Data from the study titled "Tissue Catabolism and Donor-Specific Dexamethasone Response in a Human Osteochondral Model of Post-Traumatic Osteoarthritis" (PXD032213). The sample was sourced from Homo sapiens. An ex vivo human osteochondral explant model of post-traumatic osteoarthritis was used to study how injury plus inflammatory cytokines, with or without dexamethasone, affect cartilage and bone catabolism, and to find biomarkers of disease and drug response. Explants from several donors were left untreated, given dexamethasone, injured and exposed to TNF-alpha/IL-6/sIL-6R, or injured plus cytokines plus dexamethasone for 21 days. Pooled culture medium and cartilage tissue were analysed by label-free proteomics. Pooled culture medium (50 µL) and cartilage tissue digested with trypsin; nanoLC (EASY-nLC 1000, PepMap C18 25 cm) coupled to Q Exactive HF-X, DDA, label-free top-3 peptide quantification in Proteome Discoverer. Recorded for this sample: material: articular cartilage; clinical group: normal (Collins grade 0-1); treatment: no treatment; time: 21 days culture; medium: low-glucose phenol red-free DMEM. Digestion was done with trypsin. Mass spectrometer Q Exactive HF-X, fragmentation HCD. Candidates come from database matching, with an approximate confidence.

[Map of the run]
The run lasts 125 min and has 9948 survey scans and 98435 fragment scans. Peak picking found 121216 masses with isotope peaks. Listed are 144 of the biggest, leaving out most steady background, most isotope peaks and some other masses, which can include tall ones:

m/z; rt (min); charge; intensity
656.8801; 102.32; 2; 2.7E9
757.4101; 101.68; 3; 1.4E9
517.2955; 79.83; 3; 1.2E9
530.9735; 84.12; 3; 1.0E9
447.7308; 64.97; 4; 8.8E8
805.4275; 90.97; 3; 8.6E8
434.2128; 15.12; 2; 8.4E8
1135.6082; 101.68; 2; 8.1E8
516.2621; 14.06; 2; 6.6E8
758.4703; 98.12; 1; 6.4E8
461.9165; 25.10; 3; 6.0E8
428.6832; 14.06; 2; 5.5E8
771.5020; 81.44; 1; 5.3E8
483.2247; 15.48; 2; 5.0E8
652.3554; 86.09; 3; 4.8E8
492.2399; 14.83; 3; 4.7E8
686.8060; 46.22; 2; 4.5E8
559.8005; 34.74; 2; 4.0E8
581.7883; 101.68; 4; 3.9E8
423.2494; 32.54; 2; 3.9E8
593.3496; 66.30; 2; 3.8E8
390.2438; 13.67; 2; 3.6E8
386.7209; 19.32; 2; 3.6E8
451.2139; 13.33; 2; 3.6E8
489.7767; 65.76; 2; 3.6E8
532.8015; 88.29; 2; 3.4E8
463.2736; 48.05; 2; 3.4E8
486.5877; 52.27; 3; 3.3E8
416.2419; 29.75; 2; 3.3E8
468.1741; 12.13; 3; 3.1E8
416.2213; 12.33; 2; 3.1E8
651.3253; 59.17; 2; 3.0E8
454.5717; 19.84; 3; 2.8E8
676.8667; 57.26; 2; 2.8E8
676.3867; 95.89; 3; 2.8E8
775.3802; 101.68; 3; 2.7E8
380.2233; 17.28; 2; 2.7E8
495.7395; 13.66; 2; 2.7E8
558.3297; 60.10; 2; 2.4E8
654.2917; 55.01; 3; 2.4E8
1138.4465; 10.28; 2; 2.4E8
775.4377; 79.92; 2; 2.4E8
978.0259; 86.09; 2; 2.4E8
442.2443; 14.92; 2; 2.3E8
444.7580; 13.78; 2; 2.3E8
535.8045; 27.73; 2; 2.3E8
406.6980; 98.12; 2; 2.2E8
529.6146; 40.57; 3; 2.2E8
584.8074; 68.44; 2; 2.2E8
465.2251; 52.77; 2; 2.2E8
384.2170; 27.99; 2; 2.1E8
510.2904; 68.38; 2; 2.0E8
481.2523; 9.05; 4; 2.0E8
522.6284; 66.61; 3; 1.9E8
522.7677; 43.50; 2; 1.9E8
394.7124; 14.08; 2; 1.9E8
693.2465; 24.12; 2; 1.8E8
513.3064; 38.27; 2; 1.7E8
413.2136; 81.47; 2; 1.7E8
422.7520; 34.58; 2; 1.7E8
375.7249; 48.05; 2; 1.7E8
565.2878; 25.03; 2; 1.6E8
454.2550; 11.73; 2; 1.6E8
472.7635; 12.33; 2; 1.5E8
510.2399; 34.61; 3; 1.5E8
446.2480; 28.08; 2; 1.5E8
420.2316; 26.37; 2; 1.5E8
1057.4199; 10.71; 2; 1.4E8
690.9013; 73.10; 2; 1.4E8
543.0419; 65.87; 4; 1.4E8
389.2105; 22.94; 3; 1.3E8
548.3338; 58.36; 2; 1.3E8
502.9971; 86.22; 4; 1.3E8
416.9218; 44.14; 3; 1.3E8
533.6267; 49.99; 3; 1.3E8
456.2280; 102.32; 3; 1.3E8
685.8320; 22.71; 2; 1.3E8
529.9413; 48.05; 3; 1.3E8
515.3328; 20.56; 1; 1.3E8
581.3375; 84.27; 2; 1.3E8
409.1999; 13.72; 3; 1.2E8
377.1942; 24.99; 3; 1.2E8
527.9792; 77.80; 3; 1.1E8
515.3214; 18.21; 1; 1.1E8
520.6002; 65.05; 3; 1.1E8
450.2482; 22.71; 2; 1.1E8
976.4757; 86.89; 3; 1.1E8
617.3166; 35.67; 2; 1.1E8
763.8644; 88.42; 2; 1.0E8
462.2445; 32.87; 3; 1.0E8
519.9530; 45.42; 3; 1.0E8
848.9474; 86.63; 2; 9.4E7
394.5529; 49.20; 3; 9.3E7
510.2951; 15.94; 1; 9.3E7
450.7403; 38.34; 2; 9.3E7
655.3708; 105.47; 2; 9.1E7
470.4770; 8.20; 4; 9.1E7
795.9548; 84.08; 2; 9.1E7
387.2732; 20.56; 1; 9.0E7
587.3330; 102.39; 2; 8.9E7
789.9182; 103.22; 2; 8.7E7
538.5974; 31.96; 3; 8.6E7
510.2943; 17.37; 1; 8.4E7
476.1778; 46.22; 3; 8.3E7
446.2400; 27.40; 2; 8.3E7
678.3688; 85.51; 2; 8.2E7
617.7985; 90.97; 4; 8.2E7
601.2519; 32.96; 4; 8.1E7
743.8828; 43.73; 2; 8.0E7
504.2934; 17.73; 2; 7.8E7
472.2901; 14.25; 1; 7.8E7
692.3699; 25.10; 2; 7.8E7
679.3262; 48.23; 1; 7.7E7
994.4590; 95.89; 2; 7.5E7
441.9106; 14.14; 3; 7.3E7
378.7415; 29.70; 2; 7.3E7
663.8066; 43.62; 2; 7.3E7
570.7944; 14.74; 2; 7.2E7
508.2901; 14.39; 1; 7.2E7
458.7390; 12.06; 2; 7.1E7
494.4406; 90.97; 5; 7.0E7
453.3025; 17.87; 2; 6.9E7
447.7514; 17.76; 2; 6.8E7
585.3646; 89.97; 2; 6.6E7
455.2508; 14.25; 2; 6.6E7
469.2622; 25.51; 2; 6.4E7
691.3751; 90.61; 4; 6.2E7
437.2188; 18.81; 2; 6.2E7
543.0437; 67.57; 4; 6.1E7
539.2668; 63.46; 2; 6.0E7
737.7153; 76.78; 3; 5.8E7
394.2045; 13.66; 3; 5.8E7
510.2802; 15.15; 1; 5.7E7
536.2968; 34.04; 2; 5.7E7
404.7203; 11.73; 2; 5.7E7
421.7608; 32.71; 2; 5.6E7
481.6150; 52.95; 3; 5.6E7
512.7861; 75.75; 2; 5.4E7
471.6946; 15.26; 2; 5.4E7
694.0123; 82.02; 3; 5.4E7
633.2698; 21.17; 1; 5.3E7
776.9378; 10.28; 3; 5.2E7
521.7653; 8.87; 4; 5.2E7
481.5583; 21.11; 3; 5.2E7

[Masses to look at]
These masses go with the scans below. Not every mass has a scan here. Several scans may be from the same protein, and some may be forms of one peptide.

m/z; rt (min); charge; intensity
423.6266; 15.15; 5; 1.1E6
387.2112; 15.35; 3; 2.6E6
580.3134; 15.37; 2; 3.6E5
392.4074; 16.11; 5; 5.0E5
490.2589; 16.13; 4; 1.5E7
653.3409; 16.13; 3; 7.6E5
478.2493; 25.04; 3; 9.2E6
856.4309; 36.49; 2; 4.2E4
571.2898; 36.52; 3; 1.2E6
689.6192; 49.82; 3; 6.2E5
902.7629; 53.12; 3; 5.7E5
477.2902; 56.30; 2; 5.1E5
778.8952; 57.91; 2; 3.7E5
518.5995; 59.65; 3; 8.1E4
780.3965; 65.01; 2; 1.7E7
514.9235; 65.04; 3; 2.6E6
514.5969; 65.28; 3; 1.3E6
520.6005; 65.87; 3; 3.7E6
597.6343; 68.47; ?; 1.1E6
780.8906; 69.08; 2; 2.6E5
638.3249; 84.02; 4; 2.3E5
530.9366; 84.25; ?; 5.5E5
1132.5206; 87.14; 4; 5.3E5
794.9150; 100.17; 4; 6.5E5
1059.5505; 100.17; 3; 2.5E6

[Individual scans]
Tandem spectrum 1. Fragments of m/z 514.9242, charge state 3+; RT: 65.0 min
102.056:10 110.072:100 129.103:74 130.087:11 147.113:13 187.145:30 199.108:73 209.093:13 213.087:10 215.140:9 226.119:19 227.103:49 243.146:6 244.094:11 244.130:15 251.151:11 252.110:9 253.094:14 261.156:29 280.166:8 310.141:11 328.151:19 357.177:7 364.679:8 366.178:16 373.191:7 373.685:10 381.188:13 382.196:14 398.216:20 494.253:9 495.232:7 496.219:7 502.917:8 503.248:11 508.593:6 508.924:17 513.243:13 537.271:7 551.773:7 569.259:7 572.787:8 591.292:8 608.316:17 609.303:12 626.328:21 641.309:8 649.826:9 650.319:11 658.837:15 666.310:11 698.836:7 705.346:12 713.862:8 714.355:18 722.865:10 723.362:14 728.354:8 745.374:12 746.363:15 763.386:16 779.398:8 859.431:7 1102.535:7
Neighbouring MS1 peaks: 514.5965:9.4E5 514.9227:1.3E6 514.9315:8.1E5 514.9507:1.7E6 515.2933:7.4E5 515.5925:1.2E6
Proposed sequence: EPTLN(-17.03)KVLDAC(+57.02)DGK, probability 25%
From: Cilia- and flagella-associated protein 43 (CFAP43, Q8NDM7), if the peptide is right
Ions assigned:
a1	102.056
y1-H2O	129.103
y1-NH3	130.087
y1	147.113
a2	199.108
b2-H2O	209.093
b2	227.103
b3-H2O	310.141
b3	328.151
y9-H2O²⁺	494.253
y9²⁺	503.248
precursor-H2O³⁺	508.924
y10²⁺	551.773
y11²⁺	608.316
y12-H2O²⁺	649.826
y12-NH3²⁺	650.319
y12²⁺	658.837
b13²⁺	698.836
y10	1102.535

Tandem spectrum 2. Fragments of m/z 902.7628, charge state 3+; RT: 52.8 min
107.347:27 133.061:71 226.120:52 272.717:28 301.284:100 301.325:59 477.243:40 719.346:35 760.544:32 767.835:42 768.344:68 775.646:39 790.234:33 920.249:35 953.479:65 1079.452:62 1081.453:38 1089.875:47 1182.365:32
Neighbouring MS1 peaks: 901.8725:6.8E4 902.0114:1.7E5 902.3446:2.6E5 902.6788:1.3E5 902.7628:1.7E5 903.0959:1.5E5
Proposed sequence: unidentified

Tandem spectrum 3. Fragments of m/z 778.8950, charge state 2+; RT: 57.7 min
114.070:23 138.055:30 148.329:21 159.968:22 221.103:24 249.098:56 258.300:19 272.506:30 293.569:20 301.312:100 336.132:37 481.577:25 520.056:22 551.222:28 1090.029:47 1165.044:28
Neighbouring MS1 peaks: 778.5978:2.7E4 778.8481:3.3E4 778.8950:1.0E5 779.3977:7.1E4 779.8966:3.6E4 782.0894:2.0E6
Proposed sequence: (-17.03)-QHSSQEQTFQLLK, probability 90%
From: Tumor necrosis factor receptor superfamily member 11B (TNFRSF11B, O00300)
Ions assigned:
a2	221.103
b2	249.098
b3	336.132
b5	551.222

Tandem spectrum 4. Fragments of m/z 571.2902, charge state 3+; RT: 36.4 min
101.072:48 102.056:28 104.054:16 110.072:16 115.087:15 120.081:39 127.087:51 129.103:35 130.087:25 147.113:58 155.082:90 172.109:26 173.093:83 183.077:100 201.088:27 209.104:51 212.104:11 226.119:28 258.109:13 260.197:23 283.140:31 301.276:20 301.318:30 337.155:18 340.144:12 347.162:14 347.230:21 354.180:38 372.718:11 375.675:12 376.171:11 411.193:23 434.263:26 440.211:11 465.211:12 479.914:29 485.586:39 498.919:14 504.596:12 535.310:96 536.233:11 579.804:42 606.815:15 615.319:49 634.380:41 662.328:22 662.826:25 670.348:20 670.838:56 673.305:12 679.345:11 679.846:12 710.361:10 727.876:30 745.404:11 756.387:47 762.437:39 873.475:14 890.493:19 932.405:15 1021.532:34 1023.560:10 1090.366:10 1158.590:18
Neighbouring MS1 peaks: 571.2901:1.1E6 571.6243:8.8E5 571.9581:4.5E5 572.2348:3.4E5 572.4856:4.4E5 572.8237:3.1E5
Proposed sequence: EAGPQAHMQQVTSSLK, probability 99%
From: Fibroblast growth factor-binding protein 2 (FGFBP2, Q9BYJ0)
Ions assigned:
imm. Q	101.072
a1	102.056
imm. M	104.054
imm. H	110.072
internal GP-CO	127.087
y1-H2O	129.103
y1-NH3	130.087
y1	147.113
internal GP	155.082
a2	173.093
b2-H2O	183.077
b2	201.088
internal AH	209.104
internal PQ	226.119
b3	258.109
y2	260.197
internal GPQ	283.140
b4-H2O	337.155
internal AHM	340.144
y3	347.230
internal AGPQ	354.180
y7-H2O²⁺	372.718
y4	434.263
b5-H2O	465.211
y13³⁺	485.586
y14³⁺	504.596
y5	535.310
y10²⁺	579.804
y11²⁺	615.319
y6	634.380
y12-H2O²⁺	670.348
y12-NH3²⁺	670.838
b7-H2O	673.305
y12²⁺	679.345
y12²⁺+i	679.846
y13²⁺	727.876
y7-NH3	745.404
y14²⁺	756.387
y7	762.437
y8-NH3	873.475
y8	890.493
b9-H2O	932.405
y9	1021.532
y10	1158.590

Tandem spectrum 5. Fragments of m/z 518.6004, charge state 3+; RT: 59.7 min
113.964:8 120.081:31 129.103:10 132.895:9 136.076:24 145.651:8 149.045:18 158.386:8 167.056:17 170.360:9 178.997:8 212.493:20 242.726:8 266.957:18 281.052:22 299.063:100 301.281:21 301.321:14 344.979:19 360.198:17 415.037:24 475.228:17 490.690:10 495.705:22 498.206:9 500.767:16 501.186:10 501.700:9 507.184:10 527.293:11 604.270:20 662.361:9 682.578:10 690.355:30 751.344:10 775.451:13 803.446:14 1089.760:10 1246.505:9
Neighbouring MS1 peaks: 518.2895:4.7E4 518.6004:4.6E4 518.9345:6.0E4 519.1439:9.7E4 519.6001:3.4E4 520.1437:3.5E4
Proposed sequence: RAEGLYLFEN(+0.98)GQR, probability 99%
From: C-type lectin domain family 11 member A (CLEC11A, Q9Y240)
Ions assigned:
imm. F	120.081
imm. Y	136.076
y3	360.198
y4	475.228
b5	527.293
y5	604.270
a6	662.361
b6	690.355
y6	751.344
a7	775.451
b7	803.446

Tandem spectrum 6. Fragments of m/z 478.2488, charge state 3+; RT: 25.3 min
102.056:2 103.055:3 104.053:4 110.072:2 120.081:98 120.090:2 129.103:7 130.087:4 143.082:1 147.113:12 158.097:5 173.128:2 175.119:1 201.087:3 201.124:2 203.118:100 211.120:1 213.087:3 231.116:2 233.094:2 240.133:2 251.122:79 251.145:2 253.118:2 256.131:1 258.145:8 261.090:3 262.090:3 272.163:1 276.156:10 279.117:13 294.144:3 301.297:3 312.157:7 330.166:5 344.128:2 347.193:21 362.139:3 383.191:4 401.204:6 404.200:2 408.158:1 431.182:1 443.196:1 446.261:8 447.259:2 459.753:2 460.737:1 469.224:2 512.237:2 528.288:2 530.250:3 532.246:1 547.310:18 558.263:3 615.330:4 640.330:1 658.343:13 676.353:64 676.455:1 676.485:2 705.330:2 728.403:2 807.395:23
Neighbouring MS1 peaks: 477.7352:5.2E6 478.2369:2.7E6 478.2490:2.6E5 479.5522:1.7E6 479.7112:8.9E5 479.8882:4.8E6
Proposed sequence: TVEEVTVERNEK, probability 15%; or RN(+0.98)ANTFISPQQR, probability 10%; or RNAN(+0.98)TFISPQQR, probability 5%
Ions assigned, taking the likeliest candidate:
imm. E	102.056
y1-H2O	129.103
y1-NH3	130.087
y1	147.113
a2	173.128
b2	201.124
y2-H2O	258.145
y2	276.156
b3-H2O	312.157
b3	330.166
y4-H2O	528.288

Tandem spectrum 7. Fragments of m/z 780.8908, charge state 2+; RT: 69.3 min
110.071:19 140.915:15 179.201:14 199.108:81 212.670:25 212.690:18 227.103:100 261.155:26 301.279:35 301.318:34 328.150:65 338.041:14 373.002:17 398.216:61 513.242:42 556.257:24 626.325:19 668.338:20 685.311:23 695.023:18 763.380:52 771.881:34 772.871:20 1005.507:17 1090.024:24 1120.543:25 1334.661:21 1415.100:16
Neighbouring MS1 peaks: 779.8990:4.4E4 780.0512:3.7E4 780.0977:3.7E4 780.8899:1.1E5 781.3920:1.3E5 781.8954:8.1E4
Proposed sequence: no confident match

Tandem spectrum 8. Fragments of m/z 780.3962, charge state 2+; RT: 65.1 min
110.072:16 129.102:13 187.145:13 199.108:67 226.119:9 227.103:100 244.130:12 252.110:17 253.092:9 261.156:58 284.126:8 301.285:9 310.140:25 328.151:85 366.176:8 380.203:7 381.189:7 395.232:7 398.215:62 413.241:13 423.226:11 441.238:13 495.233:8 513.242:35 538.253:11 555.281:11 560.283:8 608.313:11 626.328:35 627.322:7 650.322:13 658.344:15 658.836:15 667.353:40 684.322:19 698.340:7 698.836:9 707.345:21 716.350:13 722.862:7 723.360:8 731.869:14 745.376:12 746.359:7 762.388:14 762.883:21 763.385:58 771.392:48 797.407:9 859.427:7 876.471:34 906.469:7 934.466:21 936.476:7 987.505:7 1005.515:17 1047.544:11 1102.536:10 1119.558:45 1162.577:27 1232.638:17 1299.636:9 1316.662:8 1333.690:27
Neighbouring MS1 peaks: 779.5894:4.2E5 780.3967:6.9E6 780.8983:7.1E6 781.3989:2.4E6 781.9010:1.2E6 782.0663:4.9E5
Proposed sequence: PETLNKVLDAC(+57.02)DGK, probability 50%; or EPTLNKVLDAC(+57.02)DGK, probability 20%
Ions assigned, taking the likeliest candidate:
y1-H2O	129.102
a2	199.108
b2	227.103
b3-H2O	310.140
b3	328.151
a4	413.241
b4-H2O	423.226
b4	441.238
b5-NH3	538.253
b5	555.281
y10²⁺	560.283
y11-NH3²⁺	608.313
y12-H2O²⁺	658.344
y12-NH3²⁺	658.836
y12²⁺	667.353
b13-H2O²⁺	698.340
b13-NH3²⁺	698.836
b13²⁺	707.345
y13-H2O²⁺	722.862
y13-NH3²⁺	723.360
y13²⁺	731.869
precursor-H2O²⁺	771.392
y9-H2O	987.505
y9	1005.515
y10-NH3	1102.536
y10	1119.558
y11	1232.638
y12-NH3	1316.662
y12	1333.690

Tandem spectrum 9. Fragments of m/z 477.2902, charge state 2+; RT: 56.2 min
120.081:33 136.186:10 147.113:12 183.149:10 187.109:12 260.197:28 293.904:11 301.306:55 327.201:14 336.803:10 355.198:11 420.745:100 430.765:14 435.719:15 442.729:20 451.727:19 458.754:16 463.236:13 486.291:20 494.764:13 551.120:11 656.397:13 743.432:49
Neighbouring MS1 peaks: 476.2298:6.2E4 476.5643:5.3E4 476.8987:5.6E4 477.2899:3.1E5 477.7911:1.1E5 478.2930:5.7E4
Proposed sequence: IPSGLPELK, probability 99%
From: Asporin (ASPN, Q9BXN1)
Ions assigned:
y1	147.113
a2	183.149
y2	260.197
a4	327.201
b4	355.198
y8²⁺	420.745
y4	486.291
y6	656.397
y7	743.432

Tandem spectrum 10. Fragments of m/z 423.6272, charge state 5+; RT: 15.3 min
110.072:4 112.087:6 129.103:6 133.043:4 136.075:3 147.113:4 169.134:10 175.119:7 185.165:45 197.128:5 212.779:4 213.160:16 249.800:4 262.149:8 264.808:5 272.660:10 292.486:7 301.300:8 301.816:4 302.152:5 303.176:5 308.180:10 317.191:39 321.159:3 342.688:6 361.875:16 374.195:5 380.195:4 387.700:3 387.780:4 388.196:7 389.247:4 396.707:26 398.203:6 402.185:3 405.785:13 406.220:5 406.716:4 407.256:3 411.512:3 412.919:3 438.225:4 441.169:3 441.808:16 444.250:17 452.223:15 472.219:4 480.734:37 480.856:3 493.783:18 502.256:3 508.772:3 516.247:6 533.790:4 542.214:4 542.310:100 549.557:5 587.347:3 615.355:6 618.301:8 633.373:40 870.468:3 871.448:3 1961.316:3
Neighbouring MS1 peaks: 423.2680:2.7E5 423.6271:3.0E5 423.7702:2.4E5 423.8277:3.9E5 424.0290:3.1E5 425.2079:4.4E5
Proposed sequence: RLHHAC(+57.02)QGAPVLRPSVC(+57.02)R, probability 99%
From: Fibroblast growth factor-binding protein 2 (FGFBP2, Q9BYJ0)
Ions assigned:
imm. H	110.072
imm. R-NH3	112.087
imm. C(cam)	133.043
internal PV-CO	169.134
y1	175.119
internal VL-CO	185.165
internal PV	197.128
internal VL	213.160
b4²⁺	272.660
b7³⁺	301.816
b5²⁺	308.180
y9³⁺	361.875
y6²⁺	387.700
b6²⁺	388.196
b3-H2O	389.247
b3	407.256
y7²⁺	444.250
b7²⁺	452.223
b8-NH3²⁺	472.219
b8²⁺	480.734
y8²⁺	493.783
b9²⁺	516.247
y9-NH3²⁺	533.790
y9²⁺	542.310
b5	615.355
y5	618.301
y7-NH3	870.468

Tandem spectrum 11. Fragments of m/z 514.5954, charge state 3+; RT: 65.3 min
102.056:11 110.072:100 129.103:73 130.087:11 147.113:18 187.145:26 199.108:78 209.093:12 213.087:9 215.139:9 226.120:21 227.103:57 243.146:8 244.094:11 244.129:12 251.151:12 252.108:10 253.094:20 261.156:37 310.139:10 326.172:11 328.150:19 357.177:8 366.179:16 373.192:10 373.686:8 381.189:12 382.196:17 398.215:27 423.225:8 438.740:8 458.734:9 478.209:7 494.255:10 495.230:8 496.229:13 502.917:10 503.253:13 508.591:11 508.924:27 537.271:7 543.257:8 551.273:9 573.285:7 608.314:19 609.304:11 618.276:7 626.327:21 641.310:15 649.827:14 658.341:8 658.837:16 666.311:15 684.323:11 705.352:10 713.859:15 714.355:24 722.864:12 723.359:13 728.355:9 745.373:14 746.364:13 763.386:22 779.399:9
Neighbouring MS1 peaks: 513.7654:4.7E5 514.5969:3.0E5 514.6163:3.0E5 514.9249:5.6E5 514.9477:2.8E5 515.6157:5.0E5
Proposed sequence: EPTLNKVLDAC(+57.02)D(-18.01)GK, probability 20%; or EPTLNKVLD(-18.01)AC(+57.02)DGK, probability 15%
From: Cilia- and flagella-associated protein 43 (CFAP43, Q8NDM7), if the peptide is right
Ions assigned, taking the likeliest candidate:
a1	102.056
y1-H2O	129.103
y1-NH3	130.087
y1	147.113
a2	199.108
b2-H2O	209.093
b2	227.103
b3-H2O	310.139
b3	328.150
b4-H2O	423.225
y9²⁺	494.255
precursor-H2O³⁺	508.591
precursor-NH3³⁺	508.924
b5-H2O	537.271
y10²⁺	551.273
y12-NH3²⁺	649.827
y12²⁺	658.341

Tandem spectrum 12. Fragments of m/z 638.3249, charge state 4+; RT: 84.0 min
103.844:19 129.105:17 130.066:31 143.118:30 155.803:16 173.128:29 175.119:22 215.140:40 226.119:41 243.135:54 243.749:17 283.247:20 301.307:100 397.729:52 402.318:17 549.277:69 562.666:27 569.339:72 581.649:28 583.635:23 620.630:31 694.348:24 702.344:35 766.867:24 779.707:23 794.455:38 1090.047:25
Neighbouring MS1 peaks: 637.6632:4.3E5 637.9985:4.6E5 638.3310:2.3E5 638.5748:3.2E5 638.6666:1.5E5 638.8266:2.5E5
Proposed sequence: no confident match

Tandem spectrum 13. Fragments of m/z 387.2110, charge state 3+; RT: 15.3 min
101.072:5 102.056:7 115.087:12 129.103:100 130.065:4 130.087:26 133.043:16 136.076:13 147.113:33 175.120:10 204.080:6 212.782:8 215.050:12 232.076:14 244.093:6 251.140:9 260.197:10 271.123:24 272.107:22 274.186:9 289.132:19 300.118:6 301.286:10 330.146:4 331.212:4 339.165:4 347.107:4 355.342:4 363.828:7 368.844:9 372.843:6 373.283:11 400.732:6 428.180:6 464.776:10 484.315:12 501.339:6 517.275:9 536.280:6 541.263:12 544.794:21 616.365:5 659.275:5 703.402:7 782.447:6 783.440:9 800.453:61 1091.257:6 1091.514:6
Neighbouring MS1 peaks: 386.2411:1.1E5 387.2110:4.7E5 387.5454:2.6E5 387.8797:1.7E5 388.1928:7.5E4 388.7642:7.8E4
Proposed sequence: AC(+57.02)KPSDQILK, probability 99%
From: Tumor necrosis factor receptor superfamily member 11B (TNFRSF11B, O00300)
Ions assigned:
imm. Q	101.072
y1-H2O	129.103
y1-NH3	130.087
imm. C(cam)	133.043
y1	147.113
a2	204.080
b2	232.076
internal DQ	244.093
y2	260.197
internal C(+57.02)K	289.132
internal PSD	300.118
b6²⁺	330.146
y3	373.283
y7²⁺	400.732
internal PSDQ	428.180
y8²⁺	464.776
y4-NH3	484.315
y4	501.339
y9-NH3²⁺	536.280
internal PSDQI	541.263
y9²⁺	544.794
y5	616.365
b6	659.275
y6	703.402
y7-H2O	782.447
y7	800.453

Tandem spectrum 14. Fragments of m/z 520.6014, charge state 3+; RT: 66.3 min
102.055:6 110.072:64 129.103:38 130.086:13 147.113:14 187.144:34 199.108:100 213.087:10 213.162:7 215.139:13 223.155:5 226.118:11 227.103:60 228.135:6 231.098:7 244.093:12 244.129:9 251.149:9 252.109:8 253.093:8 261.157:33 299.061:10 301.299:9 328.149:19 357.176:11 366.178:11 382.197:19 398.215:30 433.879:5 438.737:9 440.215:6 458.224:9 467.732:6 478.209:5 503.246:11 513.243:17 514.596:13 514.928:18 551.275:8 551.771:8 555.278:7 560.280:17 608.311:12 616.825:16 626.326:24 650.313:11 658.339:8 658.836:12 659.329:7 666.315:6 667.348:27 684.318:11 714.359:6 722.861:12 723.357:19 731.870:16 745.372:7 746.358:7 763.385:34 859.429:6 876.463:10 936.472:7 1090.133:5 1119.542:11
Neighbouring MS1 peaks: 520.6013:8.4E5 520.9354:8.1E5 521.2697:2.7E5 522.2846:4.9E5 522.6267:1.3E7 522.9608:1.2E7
Proposed sequence: EPTLNKVLDAC(+57.02)DGK, probability 60%
From: Cilia- and flagella-associated protein 43 (CFAP43, Q8NDM7), if the peptide is right
Ions assigned:
a1	102.055
y1-H2O	129.103
y1-NH3	130.086
y1	147.113
a2	199.108
b2	227.103
y4-H2O²⁺	231.098
b3	328.149
y9²⁺	503.246
precursor-H2O³⁺	514.596
precursor-NH3³⁺	514.928
y10-H2O²⁺	551.275
y10-NH3²⁺	551.771
b5	555.278
y10²⁺	560.280
y11-NH3²⁺	608.311
y11²⁺	616.825
y12-H2O²⁺	658.339
y12-NH3²⁺	658.836
y12²⁺	667.348
y10	1119.542

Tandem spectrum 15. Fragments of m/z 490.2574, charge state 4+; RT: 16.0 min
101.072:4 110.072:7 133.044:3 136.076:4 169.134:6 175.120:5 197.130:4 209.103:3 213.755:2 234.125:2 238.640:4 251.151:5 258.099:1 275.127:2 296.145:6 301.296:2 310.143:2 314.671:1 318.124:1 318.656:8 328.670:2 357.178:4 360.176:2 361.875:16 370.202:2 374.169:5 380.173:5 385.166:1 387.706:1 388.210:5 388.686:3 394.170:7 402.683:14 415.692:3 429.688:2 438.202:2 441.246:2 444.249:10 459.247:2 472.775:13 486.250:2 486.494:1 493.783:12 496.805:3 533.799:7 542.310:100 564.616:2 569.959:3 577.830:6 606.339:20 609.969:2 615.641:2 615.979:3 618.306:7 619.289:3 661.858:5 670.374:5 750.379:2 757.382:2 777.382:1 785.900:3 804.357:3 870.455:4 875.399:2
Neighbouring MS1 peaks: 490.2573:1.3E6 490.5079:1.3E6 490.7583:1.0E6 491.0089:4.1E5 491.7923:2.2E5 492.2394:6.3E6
Relative to scan 10, the neutral mass is about 156.10 Da lighter. Shared peaks include that scan's y1, y5, y6²⁺, y7²⁺, y8²⁺, y9²⁺ and y9³⁺. Shifted by that mass, divided by the ion's charge: that scan's b3 to 251.151 (b2 here), b5 to 459.247 (b4 here), b6²⁺ to 310.143 (b5²⁺ here), b7²⁺ to 374.169 (b6²⁺ here), b8²⁺ to 402.683 (b7²⁺ here).
Proposed sequence: LHHAC(+57.02)QGAPVLRPSVC(+57.02)R, probability 99%
From: Fibroblast growth factor-binding protein 2 (FGFBP2, Q9BYJ0)
Ions assigned:
imm. Q	101.072
imm. H	110.072
imm. C(cam)	133.044
internal PV-CO	169.134
y1	175.120
internal PV	197.130
y3-NH3²⁺	209.103
b2	251.151
internal HH	275.127
b5²⁺	310.143
y2-NH3	318.124
y9³⁺	361.875
b3-H2O	370.202
b6²⁺	374.169
y6²⁺	387.706
b3	388.210
b7-NH3²⁺	394.170
b7²⁺	402.683
b8-NH3²⁺	429.688
b8²⁺	438.202
y7²⁺	444.249
b4	459.247
y8²⁺	493.783
y9-NH3²⁺	533.799
y9²⁺	542.310
y15³⁺	569.959
y10²⁺	577.830
y11²⁺	606.339
y16³⁺	615.641
y16³⁺+i	615.979
y5	618.306
b12-H2O²⁺	661.858
y12²⁺	670.374
y13²⁺	750.379
y6-NH3	757.382
y14-NH3²⁺	777.382
y14²⁺	785.900
b7	804.357
y7-NH3	870.455
b8	875.399

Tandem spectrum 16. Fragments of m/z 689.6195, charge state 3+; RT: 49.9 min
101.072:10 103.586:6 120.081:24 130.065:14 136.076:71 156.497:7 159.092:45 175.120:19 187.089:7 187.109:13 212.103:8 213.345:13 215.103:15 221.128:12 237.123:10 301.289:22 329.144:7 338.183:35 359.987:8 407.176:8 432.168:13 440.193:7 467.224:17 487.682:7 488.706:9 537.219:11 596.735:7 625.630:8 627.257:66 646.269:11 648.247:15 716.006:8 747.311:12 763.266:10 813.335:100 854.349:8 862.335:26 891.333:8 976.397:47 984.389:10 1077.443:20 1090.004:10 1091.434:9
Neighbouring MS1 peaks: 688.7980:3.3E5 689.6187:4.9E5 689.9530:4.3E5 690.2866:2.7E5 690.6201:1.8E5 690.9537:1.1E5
Proposed sequence: VDC(+57.02)RN(+0.98)TDQTYWC(+57.02)EYR, probability 98%
From: Fibroblast growth factor-binding protein 2 (FGFBP2, Q9BYJ0)
Ions assigned:
imm. Q	101.072
imm. Y	136.076
imm. W	159.092
y1	175.120
a2	187.109
b2	215.103
y2	338.183
y5²⁺	407.176
internal DC(+57.02)R	432.168
y3	467.224
y6²⁺	488.706
b9-H2O²⁺	537.219
y4	627.257
b5	646.269
b6	747.311
y5	813.335
b7	862.335
y6	976.397
y14²⁺	984.389
y7	1077.443
b9	1091.434

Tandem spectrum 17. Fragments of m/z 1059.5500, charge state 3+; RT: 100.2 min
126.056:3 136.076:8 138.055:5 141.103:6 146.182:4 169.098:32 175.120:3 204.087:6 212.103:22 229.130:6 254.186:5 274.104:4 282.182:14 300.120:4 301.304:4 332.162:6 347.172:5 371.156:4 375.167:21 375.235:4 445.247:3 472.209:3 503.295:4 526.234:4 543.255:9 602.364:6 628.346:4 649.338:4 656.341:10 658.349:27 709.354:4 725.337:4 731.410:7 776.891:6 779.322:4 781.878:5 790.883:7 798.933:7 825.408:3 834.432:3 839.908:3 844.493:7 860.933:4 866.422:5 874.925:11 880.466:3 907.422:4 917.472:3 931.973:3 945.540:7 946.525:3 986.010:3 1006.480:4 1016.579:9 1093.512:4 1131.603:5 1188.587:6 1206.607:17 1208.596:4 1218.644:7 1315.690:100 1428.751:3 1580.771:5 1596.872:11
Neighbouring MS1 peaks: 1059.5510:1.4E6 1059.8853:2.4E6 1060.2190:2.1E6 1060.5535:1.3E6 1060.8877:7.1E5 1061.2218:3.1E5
Proposed sequence: VNSAYQDKVSLPNYPAIPSDATLEVQSLR as its M+1 isotope, probability 90%
From: Aggrecan core protein (ACAN, P16112)
Ions assigned:
imm. Y	136.076
internal PA-CO	141.103
internal PA	169.098
y1	175.120
internal PN	212.103
internal SDA	274.104
internal PAI	282.182
internal PSD	300.120
internal YPA	332.162
internal PSDA	371.156
internal PNY	375.167
y3	375.235
internal YPAI	445.247
internal PSDAT	472.209
y4	503.295
internal PNYPA	543.255
y5	602.364
y12-H2O²⁺	649.338
internal PNYPAI	656.341
y12²⁺	658.349
y6	731.410
b14-NH3²⁺	781.878
y15²⁺	798.933
y7	844.493
y16²⁺	880.466
y8	945.540
y18²⁺	986.010
y9	1016.579
y10	1131.603
b11-NH3	1188.587
y11	1218.644
y12	1315.690
y15	1596.872

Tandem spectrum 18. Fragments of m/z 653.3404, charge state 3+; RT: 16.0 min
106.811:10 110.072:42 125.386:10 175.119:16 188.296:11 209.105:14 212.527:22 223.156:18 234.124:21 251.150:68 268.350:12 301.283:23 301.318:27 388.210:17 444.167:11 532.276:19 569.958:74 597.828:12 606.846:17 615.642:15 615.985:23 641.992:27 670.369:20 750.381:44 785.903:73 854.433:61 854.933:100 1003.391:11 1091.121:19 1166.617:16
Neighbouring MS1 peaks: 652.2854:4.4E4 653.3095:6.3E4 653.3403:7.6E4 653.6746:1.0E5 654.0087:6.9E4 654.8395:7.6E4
Same neutral mass as scan 15, at another charge and at about the same time. Shared peaks include that scan's b2, b3, y1, y12²⁺, y13²⁺, y14²⁺, y15³⁺ and y16³⁺.
Proposed sequence: LHHAC(+57.02)QGAPVLRPSVC(+57.02)R, probability 90%
From: Fibroblast growth factor-binding protein 2 (FGFBP2, Q9BYJ0)
Ions assigned:
imm. H	110.072
y1	175.119
internal HA	209.105
a2	223.156
b2	251.150
b3	388.210
y15³⁺	569.958
y11-NH3²⁺	597.828
y16³⁺	615.642
y12²⁺	670.369
y13²⁺	750.381
y14²⁺	785.903
y15²⁺	854.433
y15²⁺+i	854.933

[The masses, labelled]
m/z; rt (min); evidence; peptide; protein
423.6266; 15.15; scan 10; RLHHAC(+57.02)QGAPVLRPSVC(+57.02)R; FGFBP2
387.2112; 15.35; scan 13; AC(+57.02)KPSDQILK; TNFRSF11B
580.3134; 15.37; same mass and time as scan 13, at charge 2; AC(+57.02)KPSDQILK; TNFRSF11B
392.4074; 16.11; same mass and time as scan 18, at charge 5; LHHAC(+57.02)QGAPVLRPSVC(+57.02)R; FGFBP2
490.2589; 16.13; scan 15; LHHAC(+57.02)QGAPVLRPSVC(+57.02)R; FGFBP2
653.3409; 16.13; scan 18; LHHAC(+57.02)QGAPVLRPSVC(+57.02)R; FGFBP2
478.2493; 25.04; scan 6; TVEEVTVERNEK (only a guess); -
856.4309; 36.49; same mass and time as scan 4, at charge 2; EAGPQAHMQQVTSSLK; FGFBP2
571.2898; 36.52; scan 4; EAGPQAHMQQVTSSLK; FGFBP2
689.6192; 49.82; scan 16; VDC(+57.02)RN(+0.98)TDQTYWC(+57.02)EYR; FGFBP2
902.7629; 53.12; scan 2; unlabelled; -
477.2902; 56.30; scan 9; IPSGLPELK; ASPN
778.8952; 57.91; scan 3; (-17.03)-QHSSQEQTFQLLK; TNFRSF11B
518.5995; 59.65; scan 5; RAEGLYLFEN(+0.98)GQR; CLEC11A
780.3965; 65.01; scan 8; PETLNKVLDAC(+57.02)DGK (uncertain); -
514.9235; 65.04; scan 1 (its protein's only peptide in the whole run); EPTLN(-17.03)KVLDAC(+57.02)DGK (only a guess); CFAP43, if the peptide is right (rests on one peptide)
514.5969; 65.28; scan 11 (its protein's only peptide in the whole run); EPTLNKVLDAC(+57.02)D(-18.01)GK (only a guess); CFAP43, if the peptide is right (rests on one peptide)
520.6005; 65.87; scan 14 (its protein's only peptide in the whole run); EPTLNKVLDAC(+57.02)DGK (uncertain); CFAP43, if the peptide is right (rests on one peptide)
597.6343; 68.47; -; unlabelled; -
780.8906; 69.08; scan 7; unlabelled; -
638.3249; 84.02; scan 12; unlabelled; -
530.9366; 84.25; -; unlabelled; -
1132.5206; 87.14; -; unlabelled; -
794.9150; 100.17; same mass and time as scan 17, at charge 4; VNSAYQDKVSLPNYPAIPSDATLEVQSLR as its M+1 isotope; ACAN
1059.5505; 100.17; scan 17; VNSAYQDKVSLPNYPAIPSDATLEVQSLR as its M+1 isotope; ACAN

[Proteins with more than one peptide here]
- Scans 3 and 13: 2 peptides of Tumor necrosis factor receptor superfamily member 11B (TNFRSF11B, O00300). These scans cover residues 243-255 and 318-327 of its 401 residues.
- Scans 4, 10, 15, 16 and 18: 4 peptides of Fibroblast growth factor-binding protein 2 (FGFBP2, Q9BYJ0). These scans cover residues 61-75 and 101-134 of its 223 residues.